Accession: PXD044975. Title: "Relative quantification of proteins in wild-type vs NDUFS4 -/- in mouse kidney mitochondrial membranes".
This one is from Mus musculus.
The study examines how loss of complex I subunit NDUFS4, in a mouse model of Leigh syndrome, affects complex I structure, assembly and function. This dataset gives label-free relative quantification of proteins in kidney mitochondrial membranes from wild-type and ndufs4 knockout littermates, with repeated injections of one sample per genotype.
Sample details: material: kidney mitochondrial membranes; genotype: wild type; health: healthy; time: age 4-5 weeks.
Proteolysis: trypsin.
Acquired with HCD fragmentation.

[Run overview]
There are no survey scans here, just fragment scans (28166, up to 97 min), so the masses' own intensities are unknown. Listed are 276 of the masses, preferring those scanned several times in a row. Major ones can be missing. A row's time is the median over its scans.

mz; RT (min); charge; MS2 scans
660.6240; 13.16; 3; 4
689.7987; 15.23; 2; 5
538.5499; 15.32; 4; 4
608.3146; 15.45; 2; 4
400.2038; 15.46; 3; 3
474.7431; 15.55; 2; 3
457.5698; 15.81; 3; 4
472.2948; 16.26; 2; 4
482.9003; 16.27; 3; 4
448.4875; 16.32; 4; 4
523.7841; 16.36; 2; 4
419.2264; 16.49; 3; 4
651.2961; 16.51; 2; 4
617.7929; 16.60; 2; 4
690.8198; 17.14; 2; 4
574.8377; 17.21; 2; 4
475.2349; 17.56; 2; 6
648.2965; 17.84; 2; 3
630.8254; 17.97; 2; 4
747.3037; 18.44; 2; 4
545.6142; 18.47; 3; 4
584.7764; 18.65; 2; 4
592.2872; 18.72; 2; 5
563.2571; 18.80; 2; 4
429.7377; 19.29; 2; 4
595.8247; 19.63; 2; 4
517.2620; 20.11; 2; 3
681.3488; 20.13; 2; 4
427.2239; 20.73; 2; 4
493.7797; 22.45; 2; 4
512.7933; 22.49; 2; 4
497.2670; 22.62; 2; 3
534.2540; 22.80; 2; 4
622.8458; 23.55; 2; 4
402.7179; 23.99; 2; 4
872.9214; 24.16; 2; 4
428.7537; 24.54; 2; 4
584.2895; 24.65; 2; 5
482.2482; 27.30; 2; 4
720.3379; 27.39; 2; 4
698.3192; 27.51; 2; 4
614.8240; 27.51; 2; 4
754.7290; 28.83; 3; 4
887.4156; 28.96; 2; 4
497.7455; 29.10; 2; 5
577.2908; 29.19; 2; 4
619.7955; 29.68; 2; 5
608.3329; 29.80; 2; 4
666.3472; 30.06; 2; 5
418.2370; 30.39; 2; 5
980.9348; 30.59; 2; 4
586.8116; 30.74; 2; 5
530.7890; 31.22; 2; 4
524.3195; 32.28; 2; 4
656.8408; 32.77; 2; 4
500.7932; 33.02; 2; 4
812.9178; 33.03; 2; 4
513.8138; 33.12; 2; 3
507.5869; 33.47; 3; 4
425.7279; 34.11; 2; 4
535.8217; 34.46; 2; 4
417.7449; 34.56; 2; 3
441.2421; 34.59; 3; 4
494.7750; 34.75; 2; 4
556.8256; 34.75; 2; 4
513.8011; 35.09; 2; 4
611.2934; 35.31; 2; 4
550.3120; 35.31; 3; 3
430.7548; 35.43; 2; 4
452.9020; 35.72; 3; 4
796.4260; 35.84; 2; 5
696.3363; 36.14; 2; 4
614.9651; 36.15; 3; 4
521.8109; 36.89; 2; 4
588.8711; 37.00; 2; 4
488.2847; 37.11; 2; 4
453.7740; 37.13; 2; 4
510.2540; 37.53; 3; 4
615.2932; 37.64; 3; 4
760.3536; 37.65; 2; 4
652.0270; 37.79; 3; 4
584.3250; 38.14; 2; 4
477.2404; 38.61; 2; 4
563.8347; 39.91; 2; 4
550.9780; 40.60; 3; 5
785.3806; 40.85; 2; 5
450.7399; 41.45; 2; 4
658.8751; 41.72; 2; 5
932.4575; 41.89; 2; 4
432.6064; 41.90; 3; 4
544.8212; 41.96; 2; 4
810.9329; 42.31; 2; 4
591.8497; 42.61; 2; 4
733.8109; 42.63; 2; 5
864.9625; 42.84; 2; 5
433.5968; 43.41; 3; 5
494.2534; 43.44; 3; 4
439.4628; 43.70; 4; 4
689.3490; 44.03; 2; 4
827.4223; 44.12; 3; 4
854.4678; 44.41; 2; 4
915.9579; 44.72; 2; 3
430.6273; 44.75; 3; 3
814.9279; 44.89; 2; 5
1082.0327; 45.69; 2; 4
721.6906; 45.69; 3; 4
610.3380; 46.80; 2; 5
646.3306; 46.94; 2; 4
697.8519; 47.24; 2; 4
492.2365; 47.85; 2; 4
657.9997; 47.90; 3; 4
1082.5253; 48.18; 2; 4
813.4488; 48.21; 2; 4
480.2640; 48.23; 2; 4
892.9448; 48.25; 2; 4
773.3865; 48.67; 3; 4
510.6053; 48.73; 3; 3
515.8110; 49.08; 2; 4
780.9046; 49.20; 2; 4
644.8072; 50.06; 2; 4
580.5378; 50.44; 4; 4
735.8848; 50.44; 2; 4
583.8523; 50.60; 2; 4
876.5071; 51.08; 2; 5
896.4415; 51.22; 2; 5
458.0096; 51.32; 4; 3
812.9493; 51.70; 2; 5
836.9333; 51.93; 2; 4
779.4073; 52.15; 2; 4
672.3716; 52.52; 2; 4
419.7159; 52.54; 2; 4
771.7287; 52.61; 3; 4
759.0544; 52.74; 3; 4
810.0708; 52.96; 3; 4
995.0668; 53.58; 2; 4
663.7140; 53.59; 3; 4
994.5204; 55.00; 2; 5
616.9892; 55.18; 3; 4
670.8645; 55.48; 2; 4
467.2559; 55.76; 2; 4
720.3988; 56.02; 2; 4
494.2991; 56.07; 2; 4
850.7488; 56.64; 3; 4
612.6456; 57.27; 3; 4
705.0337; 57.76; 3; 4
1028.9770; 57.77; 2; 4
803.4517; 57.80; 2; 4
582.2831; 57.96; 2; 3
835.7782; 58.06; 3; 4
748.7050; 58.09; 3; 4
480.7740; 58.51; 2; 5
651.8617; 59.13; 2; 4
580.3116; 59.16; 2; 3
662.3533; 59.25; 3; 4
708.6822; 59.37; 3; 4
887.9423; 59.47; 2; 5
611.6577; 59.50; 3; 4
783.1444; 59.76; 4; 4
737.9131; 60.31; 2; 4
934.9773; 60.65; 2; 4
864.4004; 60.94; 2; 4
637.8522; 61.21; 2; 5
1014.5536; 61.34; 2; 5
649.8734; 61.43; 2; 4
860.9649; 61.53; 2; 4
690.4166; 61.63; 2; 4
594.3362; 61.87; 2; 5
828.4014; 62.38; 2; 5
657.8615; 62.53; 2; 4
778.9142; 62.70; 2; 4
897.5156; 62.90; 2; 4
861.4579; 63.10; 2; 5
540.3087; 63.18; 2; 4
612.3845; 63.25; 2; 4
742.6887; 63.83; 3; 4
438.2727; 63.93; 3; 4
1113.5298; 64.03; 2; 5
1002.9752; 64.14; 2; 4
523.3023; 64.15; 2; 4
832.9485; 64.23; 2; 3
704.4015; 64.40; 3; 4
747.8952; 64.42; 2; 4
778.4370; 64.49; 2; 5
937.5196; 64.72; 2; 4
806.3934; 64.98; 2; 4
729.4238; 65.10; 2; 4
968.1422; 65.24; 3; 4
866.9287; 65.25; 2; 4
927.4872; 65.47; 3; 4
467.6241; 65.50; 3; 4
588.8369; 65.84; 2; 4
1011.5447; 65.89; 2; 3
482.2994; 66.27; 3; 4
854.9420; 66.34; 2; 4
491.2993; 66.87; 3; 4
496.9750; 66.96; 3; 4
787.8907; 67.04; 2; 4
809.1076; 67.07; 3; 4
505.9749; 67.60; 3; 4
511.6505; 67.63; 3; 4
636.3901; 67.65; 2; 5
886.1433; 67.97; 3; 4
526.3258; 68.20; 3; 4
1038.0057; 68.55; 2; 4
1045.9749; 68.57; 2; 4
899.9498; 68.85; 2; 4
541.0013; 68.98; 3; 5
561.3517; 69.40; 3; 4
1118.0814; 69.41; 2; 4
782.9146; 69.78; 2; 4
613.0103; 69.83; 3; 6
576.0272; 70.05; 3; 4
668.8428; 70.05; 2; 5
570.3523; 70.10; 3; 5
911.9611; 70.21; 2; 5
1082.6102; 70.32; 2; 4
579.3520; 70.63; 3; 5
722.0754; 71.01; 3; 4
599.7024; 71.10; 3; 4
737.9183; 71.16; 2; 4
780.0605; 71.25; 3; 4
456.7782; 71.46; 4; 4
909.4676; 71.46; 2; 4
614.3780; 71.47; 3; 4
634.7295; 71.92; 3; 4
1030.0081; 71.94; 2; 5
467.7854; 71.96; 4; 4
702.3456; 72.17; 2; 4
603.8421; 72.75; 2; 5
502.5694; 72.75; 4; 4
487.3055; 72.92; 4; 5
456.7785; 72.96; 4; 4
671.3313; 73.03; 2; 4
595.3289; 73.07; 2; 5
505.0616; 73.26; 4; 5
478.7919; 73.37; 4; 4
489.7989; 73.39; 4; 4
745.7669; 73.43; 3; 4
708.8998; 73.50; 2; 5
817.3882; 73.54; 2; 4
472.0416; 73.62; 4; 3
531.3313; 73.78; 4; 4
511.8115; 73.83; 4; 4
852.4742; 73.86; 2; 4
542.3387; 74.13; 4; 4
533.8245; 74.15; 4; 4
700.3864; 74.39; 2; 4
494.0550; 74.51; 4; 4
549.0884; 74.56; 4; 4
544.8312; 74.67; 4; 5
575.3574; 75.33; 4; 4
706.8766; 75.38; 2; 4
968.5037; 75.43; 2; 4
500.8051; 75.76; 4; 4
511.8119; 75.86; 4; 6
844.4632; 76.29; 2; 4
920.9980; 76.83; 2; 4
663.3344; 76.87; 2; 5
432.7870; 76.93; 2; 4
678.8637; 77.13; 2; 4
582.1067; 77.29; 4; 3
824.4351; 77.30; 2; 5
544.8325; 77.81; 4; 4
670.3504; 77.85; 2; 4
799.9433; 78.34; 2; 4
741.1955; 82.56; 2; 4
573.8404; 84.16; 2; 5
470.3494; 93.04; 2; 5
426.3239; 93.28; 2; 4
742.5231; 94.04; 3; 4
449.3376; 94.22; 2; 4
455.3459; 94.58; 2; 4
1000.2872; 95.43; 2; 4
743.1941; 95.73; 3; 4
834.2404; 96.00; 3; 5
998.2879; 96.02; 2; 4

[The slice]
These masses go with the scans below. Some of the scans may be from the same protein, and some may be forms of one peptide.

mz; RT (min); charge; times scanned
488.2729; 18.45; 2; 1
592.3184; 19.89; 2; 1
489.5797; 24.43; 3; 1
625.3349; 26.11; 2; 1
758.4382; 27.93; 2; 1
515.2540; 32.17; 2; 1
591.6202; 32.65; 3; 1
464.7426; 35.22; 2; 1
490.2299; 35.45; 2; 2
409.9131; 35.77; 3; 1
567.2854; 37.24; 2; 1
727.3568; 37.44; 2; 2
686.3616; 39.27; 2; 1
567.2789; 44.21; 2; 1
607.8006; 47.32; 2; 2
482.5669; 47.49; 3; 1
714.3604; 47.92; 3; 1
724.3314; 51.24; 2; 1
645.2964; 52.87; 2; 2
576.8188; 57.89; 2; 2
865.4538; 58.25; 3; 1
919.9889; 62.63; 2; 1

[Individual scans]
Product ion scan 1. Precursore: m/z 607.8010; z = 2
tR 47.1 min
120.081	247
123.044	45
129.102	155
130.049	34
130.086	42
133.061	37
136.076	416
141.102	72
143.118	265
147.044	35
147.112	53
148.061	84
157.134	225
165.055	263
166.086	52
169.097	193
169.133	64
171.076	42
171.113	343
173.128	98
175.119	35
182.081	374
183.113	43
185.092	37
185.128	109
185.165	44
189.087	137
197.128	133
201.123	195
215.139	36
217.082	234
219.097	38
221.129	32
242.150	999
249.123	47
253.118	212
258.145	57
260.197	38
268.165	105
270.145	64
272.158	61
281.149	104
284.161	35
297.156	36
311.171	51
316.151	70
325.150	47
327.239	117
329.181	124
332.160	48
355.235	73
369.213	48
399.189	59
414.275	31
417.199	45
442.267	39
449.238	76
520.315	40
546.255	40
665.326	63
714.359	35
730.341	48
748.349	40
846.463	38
Possible sequences:
1. SEVTFTTPAVY: 99%
Identified fragments: immonium Y at 136.076, y1 at 182.081, immonium F at 120.081, b2 at 217.082, a2 at 189.087, internal PAV at 268.165, y2 at 281.149, y4 at 449.238, b3 at 316.151, internal TPA at 270.145, b6 at 665.326, b4-H2O at 399.189, internal TPAV at 369.213, b4 at 417.199, b7-H2O at 748.349, b5-H2O at 546.255

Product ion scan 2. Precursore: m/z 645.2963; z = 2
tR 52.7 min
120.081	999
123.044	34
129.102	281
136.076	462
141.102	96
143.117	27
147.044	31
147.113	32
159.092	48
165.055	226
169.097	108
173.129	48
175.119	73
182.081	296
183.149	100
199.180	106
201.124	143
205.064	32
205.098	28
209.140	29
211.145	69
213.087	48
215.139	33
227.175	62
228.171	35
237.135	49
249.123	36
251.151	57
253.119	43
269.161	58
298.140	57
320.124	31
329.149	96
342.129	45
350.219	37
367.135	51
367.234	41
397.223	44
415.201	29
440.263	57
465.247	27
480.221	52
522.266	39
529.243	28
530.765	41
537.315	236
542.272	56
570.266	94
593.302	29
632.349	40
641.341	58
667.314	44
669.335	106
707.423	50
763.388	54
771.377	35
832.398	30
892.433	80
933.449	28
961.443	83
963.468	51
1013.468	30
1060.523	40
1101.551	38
Possible sequences:
1. FGDIHVYEFY: 99%
Identified fragments: immonium F at 120.081, immonium Y at 136.076, y1 at 182.081, b6 at 669.335, y2 at 329.149, b5 at 570.266, b8 at 961.443, a6 at 641.341, internal IH at 251.151, a5 at 542.272, internal HV at 237.135, internal IHV at 350.219, b3 at 320.124, b7 at 832.398, internal HV-CO at 209.140, b4-H2O at 415.201, internal HVYE at 529.243, b2 at 205.098, a8 at 933.449, internal DIHV at 465.247

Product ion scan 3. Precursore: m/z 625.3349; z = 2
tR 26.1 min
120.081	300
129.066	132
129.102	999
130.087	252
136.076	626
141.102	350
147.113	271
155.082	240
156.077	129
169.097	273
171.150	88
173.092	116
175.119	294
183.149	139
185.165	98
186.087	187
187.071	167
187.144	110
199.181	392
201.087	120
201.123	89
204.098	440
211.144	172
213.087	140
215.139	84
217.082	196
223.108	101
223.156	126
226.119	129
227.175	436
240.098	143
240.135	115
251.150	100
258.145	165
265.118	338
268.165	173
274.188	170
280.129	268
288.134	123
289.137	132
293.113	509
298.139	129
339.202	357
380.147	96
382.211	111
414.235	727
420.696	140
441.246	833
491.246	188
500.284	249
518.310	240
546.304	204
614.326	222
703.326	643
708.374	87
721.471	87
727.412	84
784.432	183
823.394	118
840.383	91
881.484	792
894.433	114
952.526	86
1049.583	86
Possible sequences:
1. EAPAPGINPEVR: 90%
Identified fragments: y8 2+ at 441.246, y8 at 881.484, internal APGI at 339.202, y1 at 175.119, b3-H2O at 280.129, y4 at 500.284, y5 at 614.326, y7 at 784.432, internal PGI at 268.165, y2 at 274.188, b3 at 298.139, internal APG at 226.119, b2 at 201.087, a2 at 173.092, internal APA at 240.135, internal PGIN at 382.211, y9 at 952.526, y10 at 1049.583, y6 at 727.412

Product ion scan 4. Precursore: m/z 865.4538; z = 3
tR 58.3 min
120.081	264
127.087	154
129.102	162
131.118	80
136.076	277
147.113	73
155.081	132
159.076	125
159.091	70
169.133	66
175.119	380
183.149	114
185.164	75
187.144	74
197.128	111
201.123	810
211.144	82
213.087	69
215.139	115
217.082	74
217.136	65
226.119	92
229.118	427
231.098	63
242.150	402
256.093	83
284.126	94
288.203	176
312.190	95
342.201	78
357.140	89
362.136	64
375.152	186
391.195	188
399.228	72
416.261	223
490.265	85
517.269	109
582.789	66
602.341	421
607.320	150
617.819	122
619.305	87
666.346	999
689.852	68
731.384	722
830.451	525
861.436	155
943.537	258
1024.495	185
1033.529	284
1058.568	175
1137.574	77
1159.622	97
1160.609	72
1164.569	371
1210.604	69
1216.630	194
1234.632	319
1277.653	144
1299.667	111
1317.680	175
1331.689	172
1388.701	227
Possible sequences:
1. LQVEHPVTEMITGTDLVEWQLR: 90%
Identified fragments: internal VT at 201.123, y5 at 731.384, y6 at 830.451, internal VE at 229.118, y4 at 602.341, b2 at 242.150, y1 at 175.119, b10 at 1164.569, b9 at 1033.529, y7 at 943.537, y3 at 416.261, y10 at 1216.630, internal TGTD at 375.152, y2 at 288.203, y8 at 1058.568, y11 at 1317.680, b5 at 607.320, b11 at 1277.653, internal TG at 159.076, internal IT at 215.139, internal PV at 197.128, y11-H2O at 1299.667, b9 2+ at 517.269, y9 at 1159.622, internal LVE at 342.201, internal IT-CO at 187.144, internal TD at 217.082, immonium W at 159.091, internal TE-H2O at 213.087, b21 2+ at 1210.604, b12 2+ at 689.852, internal PV-CO at 169.133, b10 2+ at 582.789, internal TEM at 362.136, internal TE at 231.098

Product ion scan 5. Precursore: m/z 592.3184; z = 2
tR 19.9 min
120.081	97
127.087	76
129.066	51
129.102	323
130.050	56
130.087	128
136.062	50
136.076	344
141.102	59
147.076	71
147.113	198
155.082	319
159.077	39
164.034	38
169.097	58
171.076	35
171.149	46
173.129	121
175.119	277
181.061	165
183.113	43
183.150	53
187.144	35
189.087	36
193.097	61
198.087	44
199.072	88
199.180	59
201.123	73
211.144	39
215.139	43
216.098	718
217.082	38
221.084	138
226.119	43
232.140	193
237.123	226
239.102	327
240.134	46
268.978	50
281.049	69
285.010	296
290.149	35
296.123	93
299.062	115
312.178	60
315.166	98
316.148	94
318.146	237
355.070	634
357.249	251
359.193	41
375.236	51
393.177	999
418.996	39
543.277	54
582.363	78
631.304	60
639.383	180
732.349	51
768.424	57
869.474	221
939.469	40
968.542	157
Possible sequences:
1. SQVTEGPGAPIK: 99%
Identified fragments: b2 at 216.098, y1-H2O at 129.102, y3 at 357.249, y9 at 869.474, y1 at 147.113, y7 at 639.383, y10 at 968.542, y1-NH3 at 130.087, b3 at 315.166, b2-NH3 at 199.072, y6 at 582.363, y8 at 768.424, b2-H2O at 198.087, internal PGA at 226.119

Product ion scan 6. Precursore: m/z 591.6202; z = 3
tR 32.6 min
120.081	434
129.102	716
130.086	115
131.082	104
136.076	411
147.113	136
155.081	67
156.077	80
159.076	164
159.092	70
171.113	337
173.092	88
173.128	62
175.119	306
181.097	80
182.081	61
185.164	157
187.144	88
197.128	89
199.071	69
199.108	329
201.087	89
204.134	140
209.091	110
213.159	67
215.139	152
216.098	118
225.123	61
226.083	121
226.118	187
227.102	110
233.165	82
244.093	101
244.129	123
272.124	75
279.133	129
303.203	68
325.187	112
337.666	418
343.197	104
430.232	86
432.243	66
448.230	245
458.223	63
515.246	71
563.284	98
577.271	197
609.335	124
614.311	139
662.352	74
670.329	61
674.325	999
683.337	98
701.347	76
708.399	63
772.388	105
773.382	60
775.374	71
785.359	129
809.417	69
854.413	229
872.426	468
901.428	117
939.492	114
Possible sequences:
1. DKVDGVSAEPTPESWR: 99%
Identified fragments: y5 at 674.325, y7 at 872.426, y5 2+ at 337.666, internal PT-CO at 171.113, internal PT at 199.108, y1 at 175.119, y3 at 448.230, y7-H2O at 854.413, y4 at 577.271, b2-H2O at 226.118, internal SA at 159.076, b6 at 614.311, b2 at 244.129, b9 at 901.428, b3-H2O at 325.187, b2-NH3 at 227.102, b8 at 772.388, b3 at 343.197, internal SA-CO at 131.082, b7-H2O at 683.337, internal AE at 201.087, internal AE-CO at 173.092, a4 at 430.232, internal PT-H2O at 181.097, b7 at 701.347, internal VDG at 272.124, b5 at 515.246, y6 at 775.374, immonium W at 159.092, b4 at 458.223

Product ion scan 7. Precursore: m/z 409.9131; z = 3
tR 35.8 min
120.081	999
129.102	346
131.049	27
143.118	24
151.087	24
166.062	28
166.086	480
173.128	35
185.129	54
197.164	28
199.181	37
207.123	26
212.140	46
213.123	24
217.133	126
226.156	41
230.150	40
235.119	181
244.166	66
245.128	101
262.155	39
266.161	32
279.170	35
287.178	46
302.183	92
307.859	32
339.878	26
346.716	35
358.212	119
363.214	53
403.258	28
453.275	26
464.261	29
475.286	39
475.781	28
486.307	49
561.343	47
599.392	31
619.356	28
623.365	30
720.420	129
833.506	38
Possible sequences:
1. KTPHKPFLLF: 75%
2. none of these: 25%
Identified fragments: immonium F at 120.081, y1 at 166.086, internal PH at 235.119, internal PHKPFL at 720.420, internal PF-CO at 217.133, internal PFL at 358.212, internal PF at 245.128, internal PHK at 363.214, internal KPFL at 486.307, b2-H2O at 212.140, internal KP at 226.156, b2 at 230.150, b8 2+ at 475.286, y2 at 279.170, internal HK at 266.161, b4 at 464.261, internal PH-CO at 207.123, b2-NH3 at 213.123

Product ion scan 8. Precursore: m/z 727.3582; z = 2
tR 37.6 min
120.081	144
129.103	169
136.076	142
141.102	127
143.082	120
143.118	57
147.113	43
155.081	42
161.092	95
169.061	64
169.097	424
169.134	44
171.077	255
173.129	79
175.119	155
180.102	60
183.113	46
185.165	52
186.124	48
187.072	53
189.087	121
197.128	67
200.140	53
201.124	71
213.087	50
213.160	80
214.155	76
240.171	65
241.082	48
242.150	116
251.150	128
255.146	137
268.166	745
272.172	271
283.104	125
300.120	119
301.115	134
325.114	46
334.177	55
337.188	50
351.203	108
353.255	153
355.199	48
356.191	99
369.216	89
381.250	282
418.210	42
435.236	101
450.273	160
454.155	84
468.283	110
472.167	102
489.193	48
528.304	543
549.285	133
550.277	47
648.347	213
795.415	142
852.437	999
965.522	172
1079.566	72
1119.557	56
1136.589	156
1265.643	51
Possible sequences:
1. STEGNIGFVNYPR: 99%
Identified fragments: y7 at 852.437, y2 at 272.172, b2-H2O at 171.077, y5 at 648.347, y8 at 965.522, y10 at 1136.589, y1 at 175.119, immonium F at 120.081, immonium Y at 136.076, y6 at 795.415, y2-NH3 at 255.146, internal EGN at 301.115, internal EGN-H2O at 283.104, b2 at 189.087, b3-H2O at 300.120, b5-NH3 at 472.167, y3 at 435.236, a2 at 161.092, y9 at 1079.566, internal EG-H2O at 169.061, y10-NH3 at 1119.557, internal EG at 187.072, b5 at 489.193, y3-NH3 at 418.210

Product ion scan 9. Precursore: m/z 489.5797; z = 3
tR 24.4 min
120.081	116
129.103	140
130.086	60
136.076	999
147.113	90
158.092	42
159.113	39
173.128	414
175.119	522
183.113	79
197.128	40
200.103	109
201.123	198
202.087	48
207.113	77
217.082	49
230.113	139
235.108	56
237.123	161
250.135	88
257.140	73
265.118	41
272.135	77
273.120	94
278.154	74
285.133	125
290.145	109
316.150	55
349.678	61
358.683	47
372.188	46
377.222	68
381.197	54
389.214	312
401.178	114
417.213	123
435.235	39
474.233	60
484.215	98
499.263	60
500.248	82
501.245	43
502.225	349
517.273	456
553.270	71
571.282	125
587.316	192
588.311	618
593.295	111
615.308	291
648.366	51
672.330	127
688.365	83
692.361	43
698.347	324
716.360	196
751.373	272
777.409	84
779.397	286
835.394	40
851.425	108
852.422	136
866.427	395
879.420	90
Possible sequences:
1. RDETLTYAQVDR: 99%
Identified fragments: immonium Y at 136.076, y5 at 588.311, y1 at 175.119, y4 at 517.273, b4 at 502.225, b6-H2O at 698.347, y3 at 389.214, b5 at 615.308, y6 at 751.373, b6 at 716.360, a5 at 587.316, internal TY-CO at 237.123, y7 at 852.422, y5-NH3 at 571.282, b3 at 401.178, internal AQ at 200.103, y2 at 290.145, a7 at 851.425, b4-H2O at 484.215, y2-NH3 at 273.120, b7 at 879.420, y4-H2O 2+ at 250.135, a6 at 688.365, y4-NH3 at 500.248, internal YA-CO at 207.113, b2 at 272.135, b6-H2O 2+ at 349.678, a4 at 474.233, y4-H2O at 499.263, internal YA at 235.108, b6 2+ at 358.683, y3-NH3 at 372.188, y1-NH3 at 158.092, internal TY at 265.118, y7-NH3 at 835.394

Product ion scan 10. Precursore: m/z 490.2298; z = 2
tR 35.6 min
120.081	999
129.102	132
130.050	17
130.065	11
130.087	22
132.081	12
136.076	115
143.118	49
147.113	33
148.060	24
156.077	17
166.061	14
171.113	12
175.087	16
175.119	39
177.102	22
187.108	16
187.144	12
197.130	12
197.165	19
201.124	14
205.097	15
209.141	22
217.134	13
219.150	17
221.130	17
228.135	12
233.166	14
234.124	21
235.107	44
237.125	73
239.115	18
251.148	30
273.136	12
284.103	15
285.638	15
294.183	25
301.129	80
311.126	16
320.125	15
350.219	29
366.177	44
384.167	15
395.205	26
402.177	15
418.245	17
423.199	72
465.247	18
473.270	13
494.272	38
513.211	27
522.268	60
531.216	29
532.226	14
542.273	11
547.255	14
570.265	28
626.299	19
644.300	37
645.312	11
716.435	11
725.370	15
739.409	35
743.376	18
Compared with scan 2, this peptide measures about 310.13 Da lighter. Recurring here: scan 2's b2, b3 and b5.
Possible sequences:
1. FGDIHVYE: 60%
2. none of these: 40%
Identified fragments: immonium F at 120.081, immonium Y at 136.076, internal GDIH at 423.199, internal DIH at 366.177, internal IH at 251.148, internal IHV at 350.219, b5 at 570.265, y1 at 148.060, a2 at 177.102, internal DIHV at 465.247, y1-H2O at 130.050, y2 at 311.126, b3 at 320.125, b2 at 205.097, b5 2+ at 285.638, y4 at 547.255, a5 at 542.273

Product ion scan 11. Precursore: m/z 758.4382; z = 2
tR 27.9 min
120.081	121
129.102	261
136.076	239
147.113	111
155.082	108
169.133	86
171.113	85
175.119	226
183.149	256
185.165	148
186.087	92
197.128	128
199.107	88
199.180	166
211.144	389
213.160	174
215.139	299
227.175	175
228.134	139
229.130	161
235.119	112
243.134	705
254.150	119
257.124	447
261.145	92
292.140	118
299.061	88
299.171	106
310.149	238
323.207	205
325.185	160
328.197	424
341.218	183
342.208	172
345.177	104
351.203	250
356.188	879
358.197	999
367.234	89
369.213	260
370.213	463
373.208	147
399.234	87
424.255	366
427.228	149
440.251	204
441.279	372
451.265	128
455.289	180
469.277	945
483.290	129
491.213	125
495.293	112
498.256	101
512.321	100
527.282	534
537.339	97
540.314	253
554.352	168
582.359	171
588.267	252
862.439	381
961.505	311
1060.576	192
Possible sequences:
1. IEIVVVGTGNKTER at M+1: 50%
2. none of these: 50%
Identified fragments: b2 at 243.134, y8 at 862.439, y9 at 961.505, a2 at 215.139, y1 at 175.119, y10 at 1060.576, b4 at 455.289, b5 at 554.352

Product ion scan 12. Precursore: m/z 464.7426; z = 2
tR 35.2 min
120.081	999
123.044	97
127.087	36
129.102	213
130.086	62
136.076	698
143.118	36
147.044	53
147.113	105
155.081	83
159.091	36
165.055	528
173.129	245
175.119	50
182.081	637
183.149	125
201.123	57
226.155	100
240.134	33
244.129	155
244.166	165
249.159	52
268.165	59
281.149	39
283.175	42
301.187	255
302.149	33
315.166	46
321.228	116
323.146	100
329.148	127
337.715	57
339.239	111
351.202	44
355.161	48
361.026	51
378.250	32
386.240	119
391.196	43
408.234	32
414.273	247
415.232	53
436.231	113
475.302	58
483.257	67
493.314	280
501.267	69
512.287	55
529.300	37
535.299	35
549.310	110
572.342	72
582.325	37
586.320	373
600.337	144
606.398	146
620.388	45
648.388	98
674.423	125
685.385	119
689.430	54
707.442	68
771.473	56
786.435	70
Possible sequences:
1. KDAVSVFY: 98%
Identified fragments: immonium F at 120.081, immonium Y at 136.076, y1 at 182.081, b2 at 244.129, b6 at 600.337, y2 at 329.148, a6 at 572.342, b5 at 501.267, b5-H2O at 483.257, b3 at 315.166, b6-H2O at 582.325

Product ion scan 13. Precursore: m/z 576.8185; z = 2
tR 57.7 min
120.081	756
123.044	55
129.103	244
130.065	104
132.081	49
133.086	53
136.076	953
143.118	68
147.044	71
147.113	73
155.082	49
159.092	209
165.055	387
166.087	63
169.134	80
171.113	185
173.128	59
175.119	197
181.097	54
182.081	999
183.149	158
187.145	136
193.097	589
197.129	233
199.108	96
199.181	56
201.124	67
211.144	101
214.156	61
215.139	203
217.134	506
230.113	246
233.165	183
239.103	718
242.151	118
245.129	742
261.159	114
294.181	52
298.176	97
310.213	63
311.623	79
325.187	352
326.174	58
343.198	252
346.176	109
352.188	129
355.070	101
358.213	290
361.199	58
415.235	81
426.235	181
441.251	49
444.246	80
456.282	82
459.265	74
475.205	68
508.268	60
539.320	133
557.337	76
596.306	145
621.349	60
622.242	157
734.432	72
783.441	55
Possible sequences:
1. ITQLTPFIGY: 99%
Identified fragments: y1 at 182.081, immonium Y at 136.076, immonium F at 120.081, internal PF at 245.129, y2 at 239.103, internal PF-CO at 217.134, b3-H2O at 325.187, internal PFI at 358.213, b3 at 343.198, internal TQ at 230.113, b2-H2O at 197.129, b2 at 215.139, internal IG at 171.113, internal FI-CO at 233.165, y5 at 596.306, a2 at 187.145, b5-H2O at 539.320, y3 at 352.188, internal QL at 242.151, internal FI at 261.159, internal TPF at 346.176, internal TP at 199.108, b4 at 456.282, internal PFIG at 415.235, internal TQLT at 444.246, internal LTPF at 459.265, internal IG-CO at 143.118, internal QL-CO at 214.156, b3-NH3 at 326.174, b7-H2O at 783.441, internal TP-H2O at 181.097

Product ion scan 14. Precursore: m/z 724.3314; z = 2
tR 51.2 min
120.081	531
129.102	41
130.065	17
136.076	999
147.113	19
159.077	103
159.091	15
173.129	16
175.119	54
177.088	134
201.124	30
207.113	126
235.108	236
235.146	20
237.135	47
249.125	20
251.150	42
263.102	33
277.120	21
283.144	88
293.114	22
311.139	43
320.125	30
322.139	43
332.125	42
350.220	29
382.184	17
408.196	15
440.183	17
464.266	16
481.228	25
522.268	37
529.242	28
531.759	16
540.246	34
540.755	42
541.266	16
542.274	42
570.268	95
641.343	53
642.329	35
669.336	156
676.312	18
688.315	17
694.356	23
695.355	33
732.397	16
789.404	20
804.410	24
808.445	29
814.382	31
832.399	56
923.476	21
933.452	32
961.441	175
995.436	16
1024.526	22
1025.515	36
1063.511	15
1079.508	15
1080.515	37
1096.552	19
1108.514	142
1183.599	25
Against scan 2, the neutral mass is about 158.07 Da heavier. Recurring here: that scan's b3, b5, b6, b7 and b8.
Possible sequences:
1. FGDIHVYEFYAS: 99%
Identified fragments: immonium Y at 136.076, immonium F at 120.081, internal YA at 235.108, b8 at 961.441, b6 at 669.336, b9 at 1108.514, y2 at 177.088, internal YA-CO at 207.113, y2-H2O at 159.077, b5 at 570.268, internal FY-CO at 283.144, b7 at 832.399, a6 at 641.343, internal HV at 237.135, internal FY at 311.139, y3-H2O at 322.139, a5 at 542.274, internal IH at 251.150, a9 at 1080.515, a8 at 933.452, b7-H2O at 814.382, b3 at 320.125, internal IHV at 350.220, internal HVYE at 529.242, b8 2+ at 481.228, a7 at 804.410, internal YE at 293.114, internal EF at 277.120, internal EF-CO at 249.125, internal YEF at 440.183

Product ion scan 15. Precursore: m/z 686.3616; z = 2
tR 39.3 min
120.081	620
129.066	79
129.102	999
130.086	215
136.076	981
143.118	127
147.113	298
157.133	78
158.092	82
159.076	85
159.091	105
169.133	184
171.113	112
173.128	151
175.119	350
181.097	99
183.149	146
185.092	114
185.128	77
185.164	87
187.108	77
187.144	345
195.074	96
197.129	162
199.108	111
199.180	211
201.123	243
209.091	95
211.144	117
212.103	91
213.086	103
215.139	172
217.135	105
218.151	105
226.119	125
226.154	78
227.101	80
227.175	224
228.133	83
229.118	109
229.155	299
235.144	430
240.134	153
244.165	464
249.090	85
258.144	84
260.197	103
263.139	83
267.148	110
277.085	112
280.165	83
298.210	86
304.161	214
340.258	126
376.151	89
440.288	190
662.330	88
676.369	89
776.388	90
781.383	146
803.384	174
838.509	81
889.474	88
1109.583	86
Possible sequences:
1. M[+15.9949]EGSIEVGIPVPK: 70%
2. none of these: 30%
Identified fragments: y1-H2O at 129.102, y2 at 244.165, y1 at 147.113, y1-NH3 at 130.086, y4 at 440.288, b2 at 277.085, b2-CH4SO at 213.086, a2 at 249.090, y8 at 838.509, y2-H2O at 226.154

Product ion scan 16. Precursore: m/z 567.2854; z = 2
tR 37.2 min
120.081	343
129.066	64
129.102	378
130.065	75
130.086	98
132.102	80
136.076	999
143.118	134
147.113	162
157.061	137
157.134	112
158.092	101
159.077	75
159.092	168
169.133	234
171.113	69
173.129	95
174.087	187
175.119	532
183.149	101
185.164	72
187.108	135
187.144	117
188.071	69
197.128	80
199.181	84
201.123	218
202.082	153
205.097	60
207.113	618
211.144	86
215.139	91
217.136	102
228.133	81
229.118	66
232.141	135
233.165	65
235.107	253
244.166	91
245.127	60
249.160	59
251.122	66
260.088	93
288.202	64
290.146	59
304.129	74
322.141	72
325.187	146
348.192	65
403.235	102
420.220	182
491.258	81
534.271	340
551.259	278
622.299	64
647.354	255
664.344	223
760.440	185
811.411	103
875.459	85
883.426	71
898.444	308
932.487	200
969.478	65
Possible sequences:
1. NSGDLLMIDR: 99%
Identified fragments: y1 at 175.119, y4 at 534.271, y5 at 647.354, y8 at 932.487, a2 at 174.087, y6 at 760.440, b2 at 202.082, y1-NH3 at 158.092, internal SGD at 260.088, y7 at 875.459, y2 at 290.146

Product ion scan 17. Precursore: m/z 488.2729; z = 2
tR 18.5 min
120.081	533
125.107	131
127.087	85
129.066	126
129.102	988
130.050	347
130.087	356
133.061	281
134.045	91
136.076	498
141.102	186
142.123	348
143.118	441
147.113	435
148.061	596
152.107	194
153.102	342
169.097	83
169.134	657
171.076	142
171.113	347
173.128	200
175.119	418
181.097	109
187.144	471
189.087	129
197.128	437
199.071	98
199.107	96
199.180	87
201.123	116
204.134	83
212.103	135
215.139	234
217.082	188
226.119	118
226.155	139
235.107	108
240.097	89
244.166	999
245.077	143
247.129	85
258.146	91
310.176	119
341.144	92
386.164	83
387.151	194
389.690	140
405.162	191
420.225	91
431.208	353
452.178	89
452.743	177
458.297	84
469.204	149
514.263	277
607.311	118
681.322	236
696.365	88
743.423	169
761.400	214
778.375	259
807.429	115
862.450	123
Possible sequences:
1. LTSTDTIPK: 80%
2. none of these: 20%
Identified fragments: y2 at 244.166, y1-H2O at 129.102, a2 at 187.144, b2-H2O at 197.128, y1 at 147.113, y1-NH3 at 130.087, b2 at 215.139, y7 at 761.400, internal TSTD at 405.162, y2-H2O at 226.155, y8 at 862.450, y4 at 458.297

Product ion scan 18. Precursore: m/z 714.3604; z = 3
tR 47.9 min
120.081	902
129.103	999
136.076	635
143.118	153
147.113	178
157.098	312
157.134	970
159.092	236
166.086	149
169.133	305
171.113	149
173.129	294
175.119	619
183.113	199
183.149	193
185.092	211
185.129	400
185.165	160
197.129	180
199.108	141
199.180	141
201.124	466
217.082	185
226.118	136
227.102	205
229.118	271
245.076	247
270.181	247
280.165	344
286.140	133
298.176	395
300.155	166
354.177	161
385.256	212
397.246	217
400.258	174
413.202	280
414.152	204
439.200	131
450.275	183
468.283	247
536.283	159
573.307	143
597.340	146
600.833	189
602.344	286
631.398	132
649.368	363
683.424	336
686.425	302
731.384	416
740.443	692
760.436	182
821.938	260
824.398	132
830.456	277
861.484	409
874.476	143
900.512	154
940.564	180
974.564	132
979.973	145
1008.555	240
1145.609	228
Relative to scan 4, the neutral mass is about 453.28 Da lighter. The peaks in common include that scan's y1, y4, y5 and y6.
Possible sequences:
1. HPVTEM[+15.9949]ITGTDLVEWQLR: 70%
2. none of these: 30%
Identified fragments: y1 at 175.119, y5 at 731.384, y4 at 602.344, y6 at 830.456, immonium W at 159.092, b7 at 824.398

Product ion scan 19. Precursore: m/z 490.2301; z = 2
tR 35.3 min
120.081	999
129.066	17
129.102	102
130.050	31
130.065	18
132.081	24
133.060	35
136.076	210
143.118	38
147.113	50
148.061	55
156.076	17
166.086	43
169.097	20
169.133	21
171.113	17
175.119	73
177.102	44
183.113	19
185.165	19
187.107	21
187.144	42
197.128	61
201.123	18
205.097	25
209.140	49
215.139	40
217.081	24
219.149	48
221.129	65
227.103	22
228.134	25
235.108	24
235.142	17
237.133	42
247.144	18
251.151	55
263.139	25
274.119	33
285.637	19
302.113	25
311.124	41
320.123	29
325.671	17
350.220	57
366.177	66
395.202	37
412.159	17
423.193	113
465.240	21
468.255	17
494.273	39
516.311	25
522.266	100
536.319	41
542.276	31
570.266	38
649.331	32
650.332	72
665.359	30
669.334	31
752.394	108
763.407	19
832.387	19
Against scan 2, the neutral mass is about 310.13 Da lighter. Recurring here: that scan's b2, b3, b5 and b6.
Possible sequences:
1. FGDIHVYE: 55%
2. none of these: 45%
Identified fragments: immonium F at 120.081, immonium Y at 136.076, internal DIH at 366.177, internal IHV at 350.220, internal IH at 251.151, y1 at 148.061, internal HV-CO at 209.140, a2 at 177.102, internal HV at 237.133, y2 at 311.124, b5 at 570.266, y1-H2O at 130.050, b6 at 669.334, b3 at 320.123, b3-H2O at 302.113, internal VY at 263.139, b2 at 205.097, b5 2+ at 285.637, internal VY-CO at 235.142

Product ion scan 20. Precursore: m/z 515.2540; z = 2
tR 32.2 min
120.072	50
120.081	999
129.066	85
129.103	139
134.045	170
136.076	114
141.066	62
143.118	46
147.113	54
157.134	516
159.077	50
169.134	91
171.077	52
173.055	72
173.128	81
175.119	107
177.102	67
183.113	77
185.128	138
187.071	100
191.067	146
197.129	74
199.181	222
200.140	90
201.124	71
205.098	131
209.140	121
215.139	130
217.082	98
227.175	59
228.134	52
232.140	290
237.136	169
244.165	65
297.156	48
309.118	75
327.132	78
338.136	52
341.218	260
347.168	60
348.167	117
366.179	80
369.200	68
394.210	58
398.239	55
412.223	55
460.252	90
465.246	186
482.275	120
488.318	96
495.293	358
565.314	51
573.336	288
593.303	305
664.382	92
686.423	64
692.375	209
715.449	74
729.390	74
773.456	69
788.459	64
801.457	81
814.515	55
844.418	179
Possible sequences:
1. HVEVQVFGD: 99%
Identified fragments: immonium F at 120.081, b5 at 593.303, b6 at 692.375, b4 at 465.246, y1 at 134.045, b2 at 237.136, y2 at 191.067, a2 at 209.140, b3-H2O at 348.167, a6 at 664.382, b3 at 366.179, y2-H2O at 173.055, y3 at 338.136, a5 at 565.314, b5 2+ at 297.156

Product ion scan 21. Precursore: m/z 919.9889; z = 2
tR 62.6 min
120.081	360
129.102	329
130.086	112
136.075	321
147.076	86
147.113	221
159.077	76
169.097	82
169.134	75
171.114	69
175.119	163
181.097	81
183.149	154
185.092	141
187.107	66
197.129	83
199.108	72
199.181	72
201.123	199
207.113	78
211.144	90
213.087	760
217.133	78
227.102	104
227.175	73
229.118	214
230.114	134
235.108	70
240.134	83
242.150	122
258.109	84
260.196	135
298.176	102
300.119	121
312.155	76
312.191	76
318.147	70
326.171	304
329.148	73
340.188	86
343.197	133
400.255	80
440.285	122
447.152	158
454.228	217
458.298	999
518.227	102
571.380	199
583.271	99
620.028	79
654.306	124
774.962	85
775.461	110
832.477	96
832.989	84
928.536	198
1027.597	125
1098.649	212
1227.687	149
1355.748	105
Possible sequences:
1. ASPDLQEAVEEVLPTLK: 99%
Identified fragments: y4 at 458.298, y1-H2O at 129.102, internal PDL at 326.171, y1 at 147.113, internal PDLQ at 454.228, y10 at 1098.649, y5 at 571.380, y8 at 928.536, y11 at 1227.687, y2 at 260.196, y9 at 1027.597, internal PDLQEA at 654.306, y4-H2O at 440.285, internal SPD at 300.119, y1-NH3 at 130.086, y12 at 1355.748, internal PDLQE at 583.271, b2 at 159.077, internal LPT at 312.191, internal QEA at 329.148

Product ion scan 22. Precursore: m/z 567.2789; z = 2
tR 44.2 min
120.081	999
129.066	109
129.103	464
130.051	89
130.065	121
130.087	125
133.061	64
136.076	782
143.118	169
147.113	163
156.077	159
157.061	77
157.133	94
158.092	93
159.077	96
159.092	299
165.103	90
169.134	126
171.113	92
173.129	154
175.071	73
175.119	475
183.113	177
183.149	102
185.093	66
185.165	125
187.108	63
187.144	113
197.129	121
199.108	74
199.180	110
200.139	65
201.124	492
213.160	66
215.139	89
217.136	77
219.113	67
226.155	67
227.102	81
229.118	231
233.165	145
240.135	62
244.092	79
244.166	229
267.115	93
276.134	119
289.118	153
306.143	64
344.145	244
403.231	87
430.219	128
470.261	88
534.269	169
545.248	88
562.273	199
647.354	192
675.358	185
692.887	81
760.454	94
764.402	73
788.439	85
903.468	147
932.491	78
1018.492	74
The same precursor as scan 16, but 7 min later. Shared peaks include that scan's y1, y4, y5 and y8.
Possible sequences:
1. NSGDLLMIDR: 75%
2. none of these: 25%
Identified fragments: y1 at 175.119, y5 at 647.354, y4 at 534.269, y1-NH3 at 158.092, y3 at 403.231, y8 at 932.491

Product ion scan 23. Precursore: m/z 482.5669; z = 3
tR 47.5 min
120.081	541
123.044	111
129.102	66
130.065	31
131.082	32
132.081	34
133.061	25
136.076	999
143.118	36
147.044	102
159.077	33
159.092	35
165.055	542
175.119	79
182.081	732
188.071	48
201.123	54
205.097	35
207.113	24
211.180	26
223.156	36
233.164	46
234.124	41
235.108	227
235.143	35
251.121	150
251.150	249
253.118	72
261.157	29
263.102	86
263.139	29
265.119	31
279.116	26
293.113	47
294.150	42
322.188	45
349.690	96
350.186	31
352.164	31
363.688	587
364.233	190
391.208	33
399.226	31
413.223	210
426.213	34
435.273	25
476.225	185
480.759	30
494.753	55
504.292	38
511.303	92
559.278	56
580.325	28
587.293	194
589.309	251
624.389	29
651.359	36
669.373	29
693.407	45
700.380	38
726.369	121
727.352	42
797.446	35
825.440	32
Compared with scan 2, the neutral mass is about 156.10 Da heavier. Recurring here: scan 2's y1. Moved by the same mass: that scan's b3 to 476.225 (b4 here), b5 to 726.369 (b6 here), b6 to 825.440 (b7 here).
Possible sequences:
1. RFGDIHVYEFY: 99%
Identified fragments: immonium Y at 136.076, y1 at 182.081, b6 2+ at 363.688, immonium F at 120.081, b5 at 589.309, internal IH at 251.150, b7 2+ at 413.223, b4 at 476.225, b6 at 726.369, b9 2+ at 559.278, b8 2+ at 494.753, internal YE at 293.113, internal IH-CO at 223.156, internal VY-CO at 235.143, internal FG at 205.097, a7 at 797.446, b7 at 825.440, internal YE-CO at 265.119, internal VY at 263.139

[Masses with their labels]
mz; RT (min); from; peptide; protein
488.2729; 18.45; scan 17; LTSTDTIPK (uncertain); Epb41, if the peptide is right
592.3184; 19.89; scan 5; SQVTEGPGAPIK; Epb41
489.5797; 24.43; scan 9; RDETLTYAQVDR; Slc27a2
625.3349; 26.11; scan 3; EAPAPGINPEVR; Mccc1
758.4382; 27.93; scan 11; IEIVVVGTGNKTER at M+1 (uncertain); Ndufaf3, if the peptide is right
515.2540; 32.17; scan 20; HVEVQVFGD; Mccc1
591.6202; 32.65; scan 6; DKVDGVSAEPTPESWR; Slc27a2
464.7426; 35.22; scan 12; KDAVSVFY; Slc27a2
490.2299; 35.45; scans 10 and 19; FGDIHVYE (uncertain); Slc27a2, if the peptide is right
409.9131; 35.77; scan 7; KTPHKPFLLF (uncertain); Slc27a2, if the peptide is right
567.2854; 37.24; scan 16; NSGDLLMIDR; Slc27a2
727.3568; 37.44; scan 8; STEGNIGFVNYPR; Slc27a2
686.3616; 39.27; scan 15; M[+15.9949]EGSIEVGIPVPK (uncertain); Mccc1, if the peptide is right
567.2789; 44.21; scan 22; NSGDLLMIDR (uncertain); Slc27a2, if the peptide is right
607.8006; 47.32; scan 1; SEVTFTTPAVY; Slc27a2
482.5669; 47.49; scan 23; RFGDIHVYEFY; Slc27a2
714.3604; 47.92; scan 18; HPVTEM[+15.9949]ITGTDLVEWQLR (uncertain); Mccc1, if the peptide is right
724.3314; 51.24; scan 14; FGDIHVYEFYAS; Slc27a2
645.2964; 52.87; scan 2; FGDIHVYEFY; Slc27a2
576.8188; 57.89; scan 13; ITQLTPFIGY; Slc27a2
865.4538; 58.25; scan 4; LQVEHPVTEMITGTDLVEWQLR; Mccc1
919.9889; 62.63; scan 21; ASPDLQEAVEEVLPTLK; Slc27a2

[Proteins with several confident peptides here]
- Scans 1, 2, 6, 8, 9, 12, 13, 14, 16, 21 and 23: 11 peptides of Long-chain fatty acid transport protein 2 (Slc27a2, O35488). These scans cover residues 75-86, 157-181, 196-222, 352-376, 429-438 and 462-471 of its 620 residues. Scans 7, 10, 19 and 22 may belong here too.
- Scans 3, 4 and 20: 3 peptides of Methylcrotonoyl-CoA carboxylase subunit alpha, mitochondrial (Mccc1, Q99MR8). These scans cover residues 251-259, 284-295 and 336-357 of its 717 residues. Scans 15 and 18 may belong here too.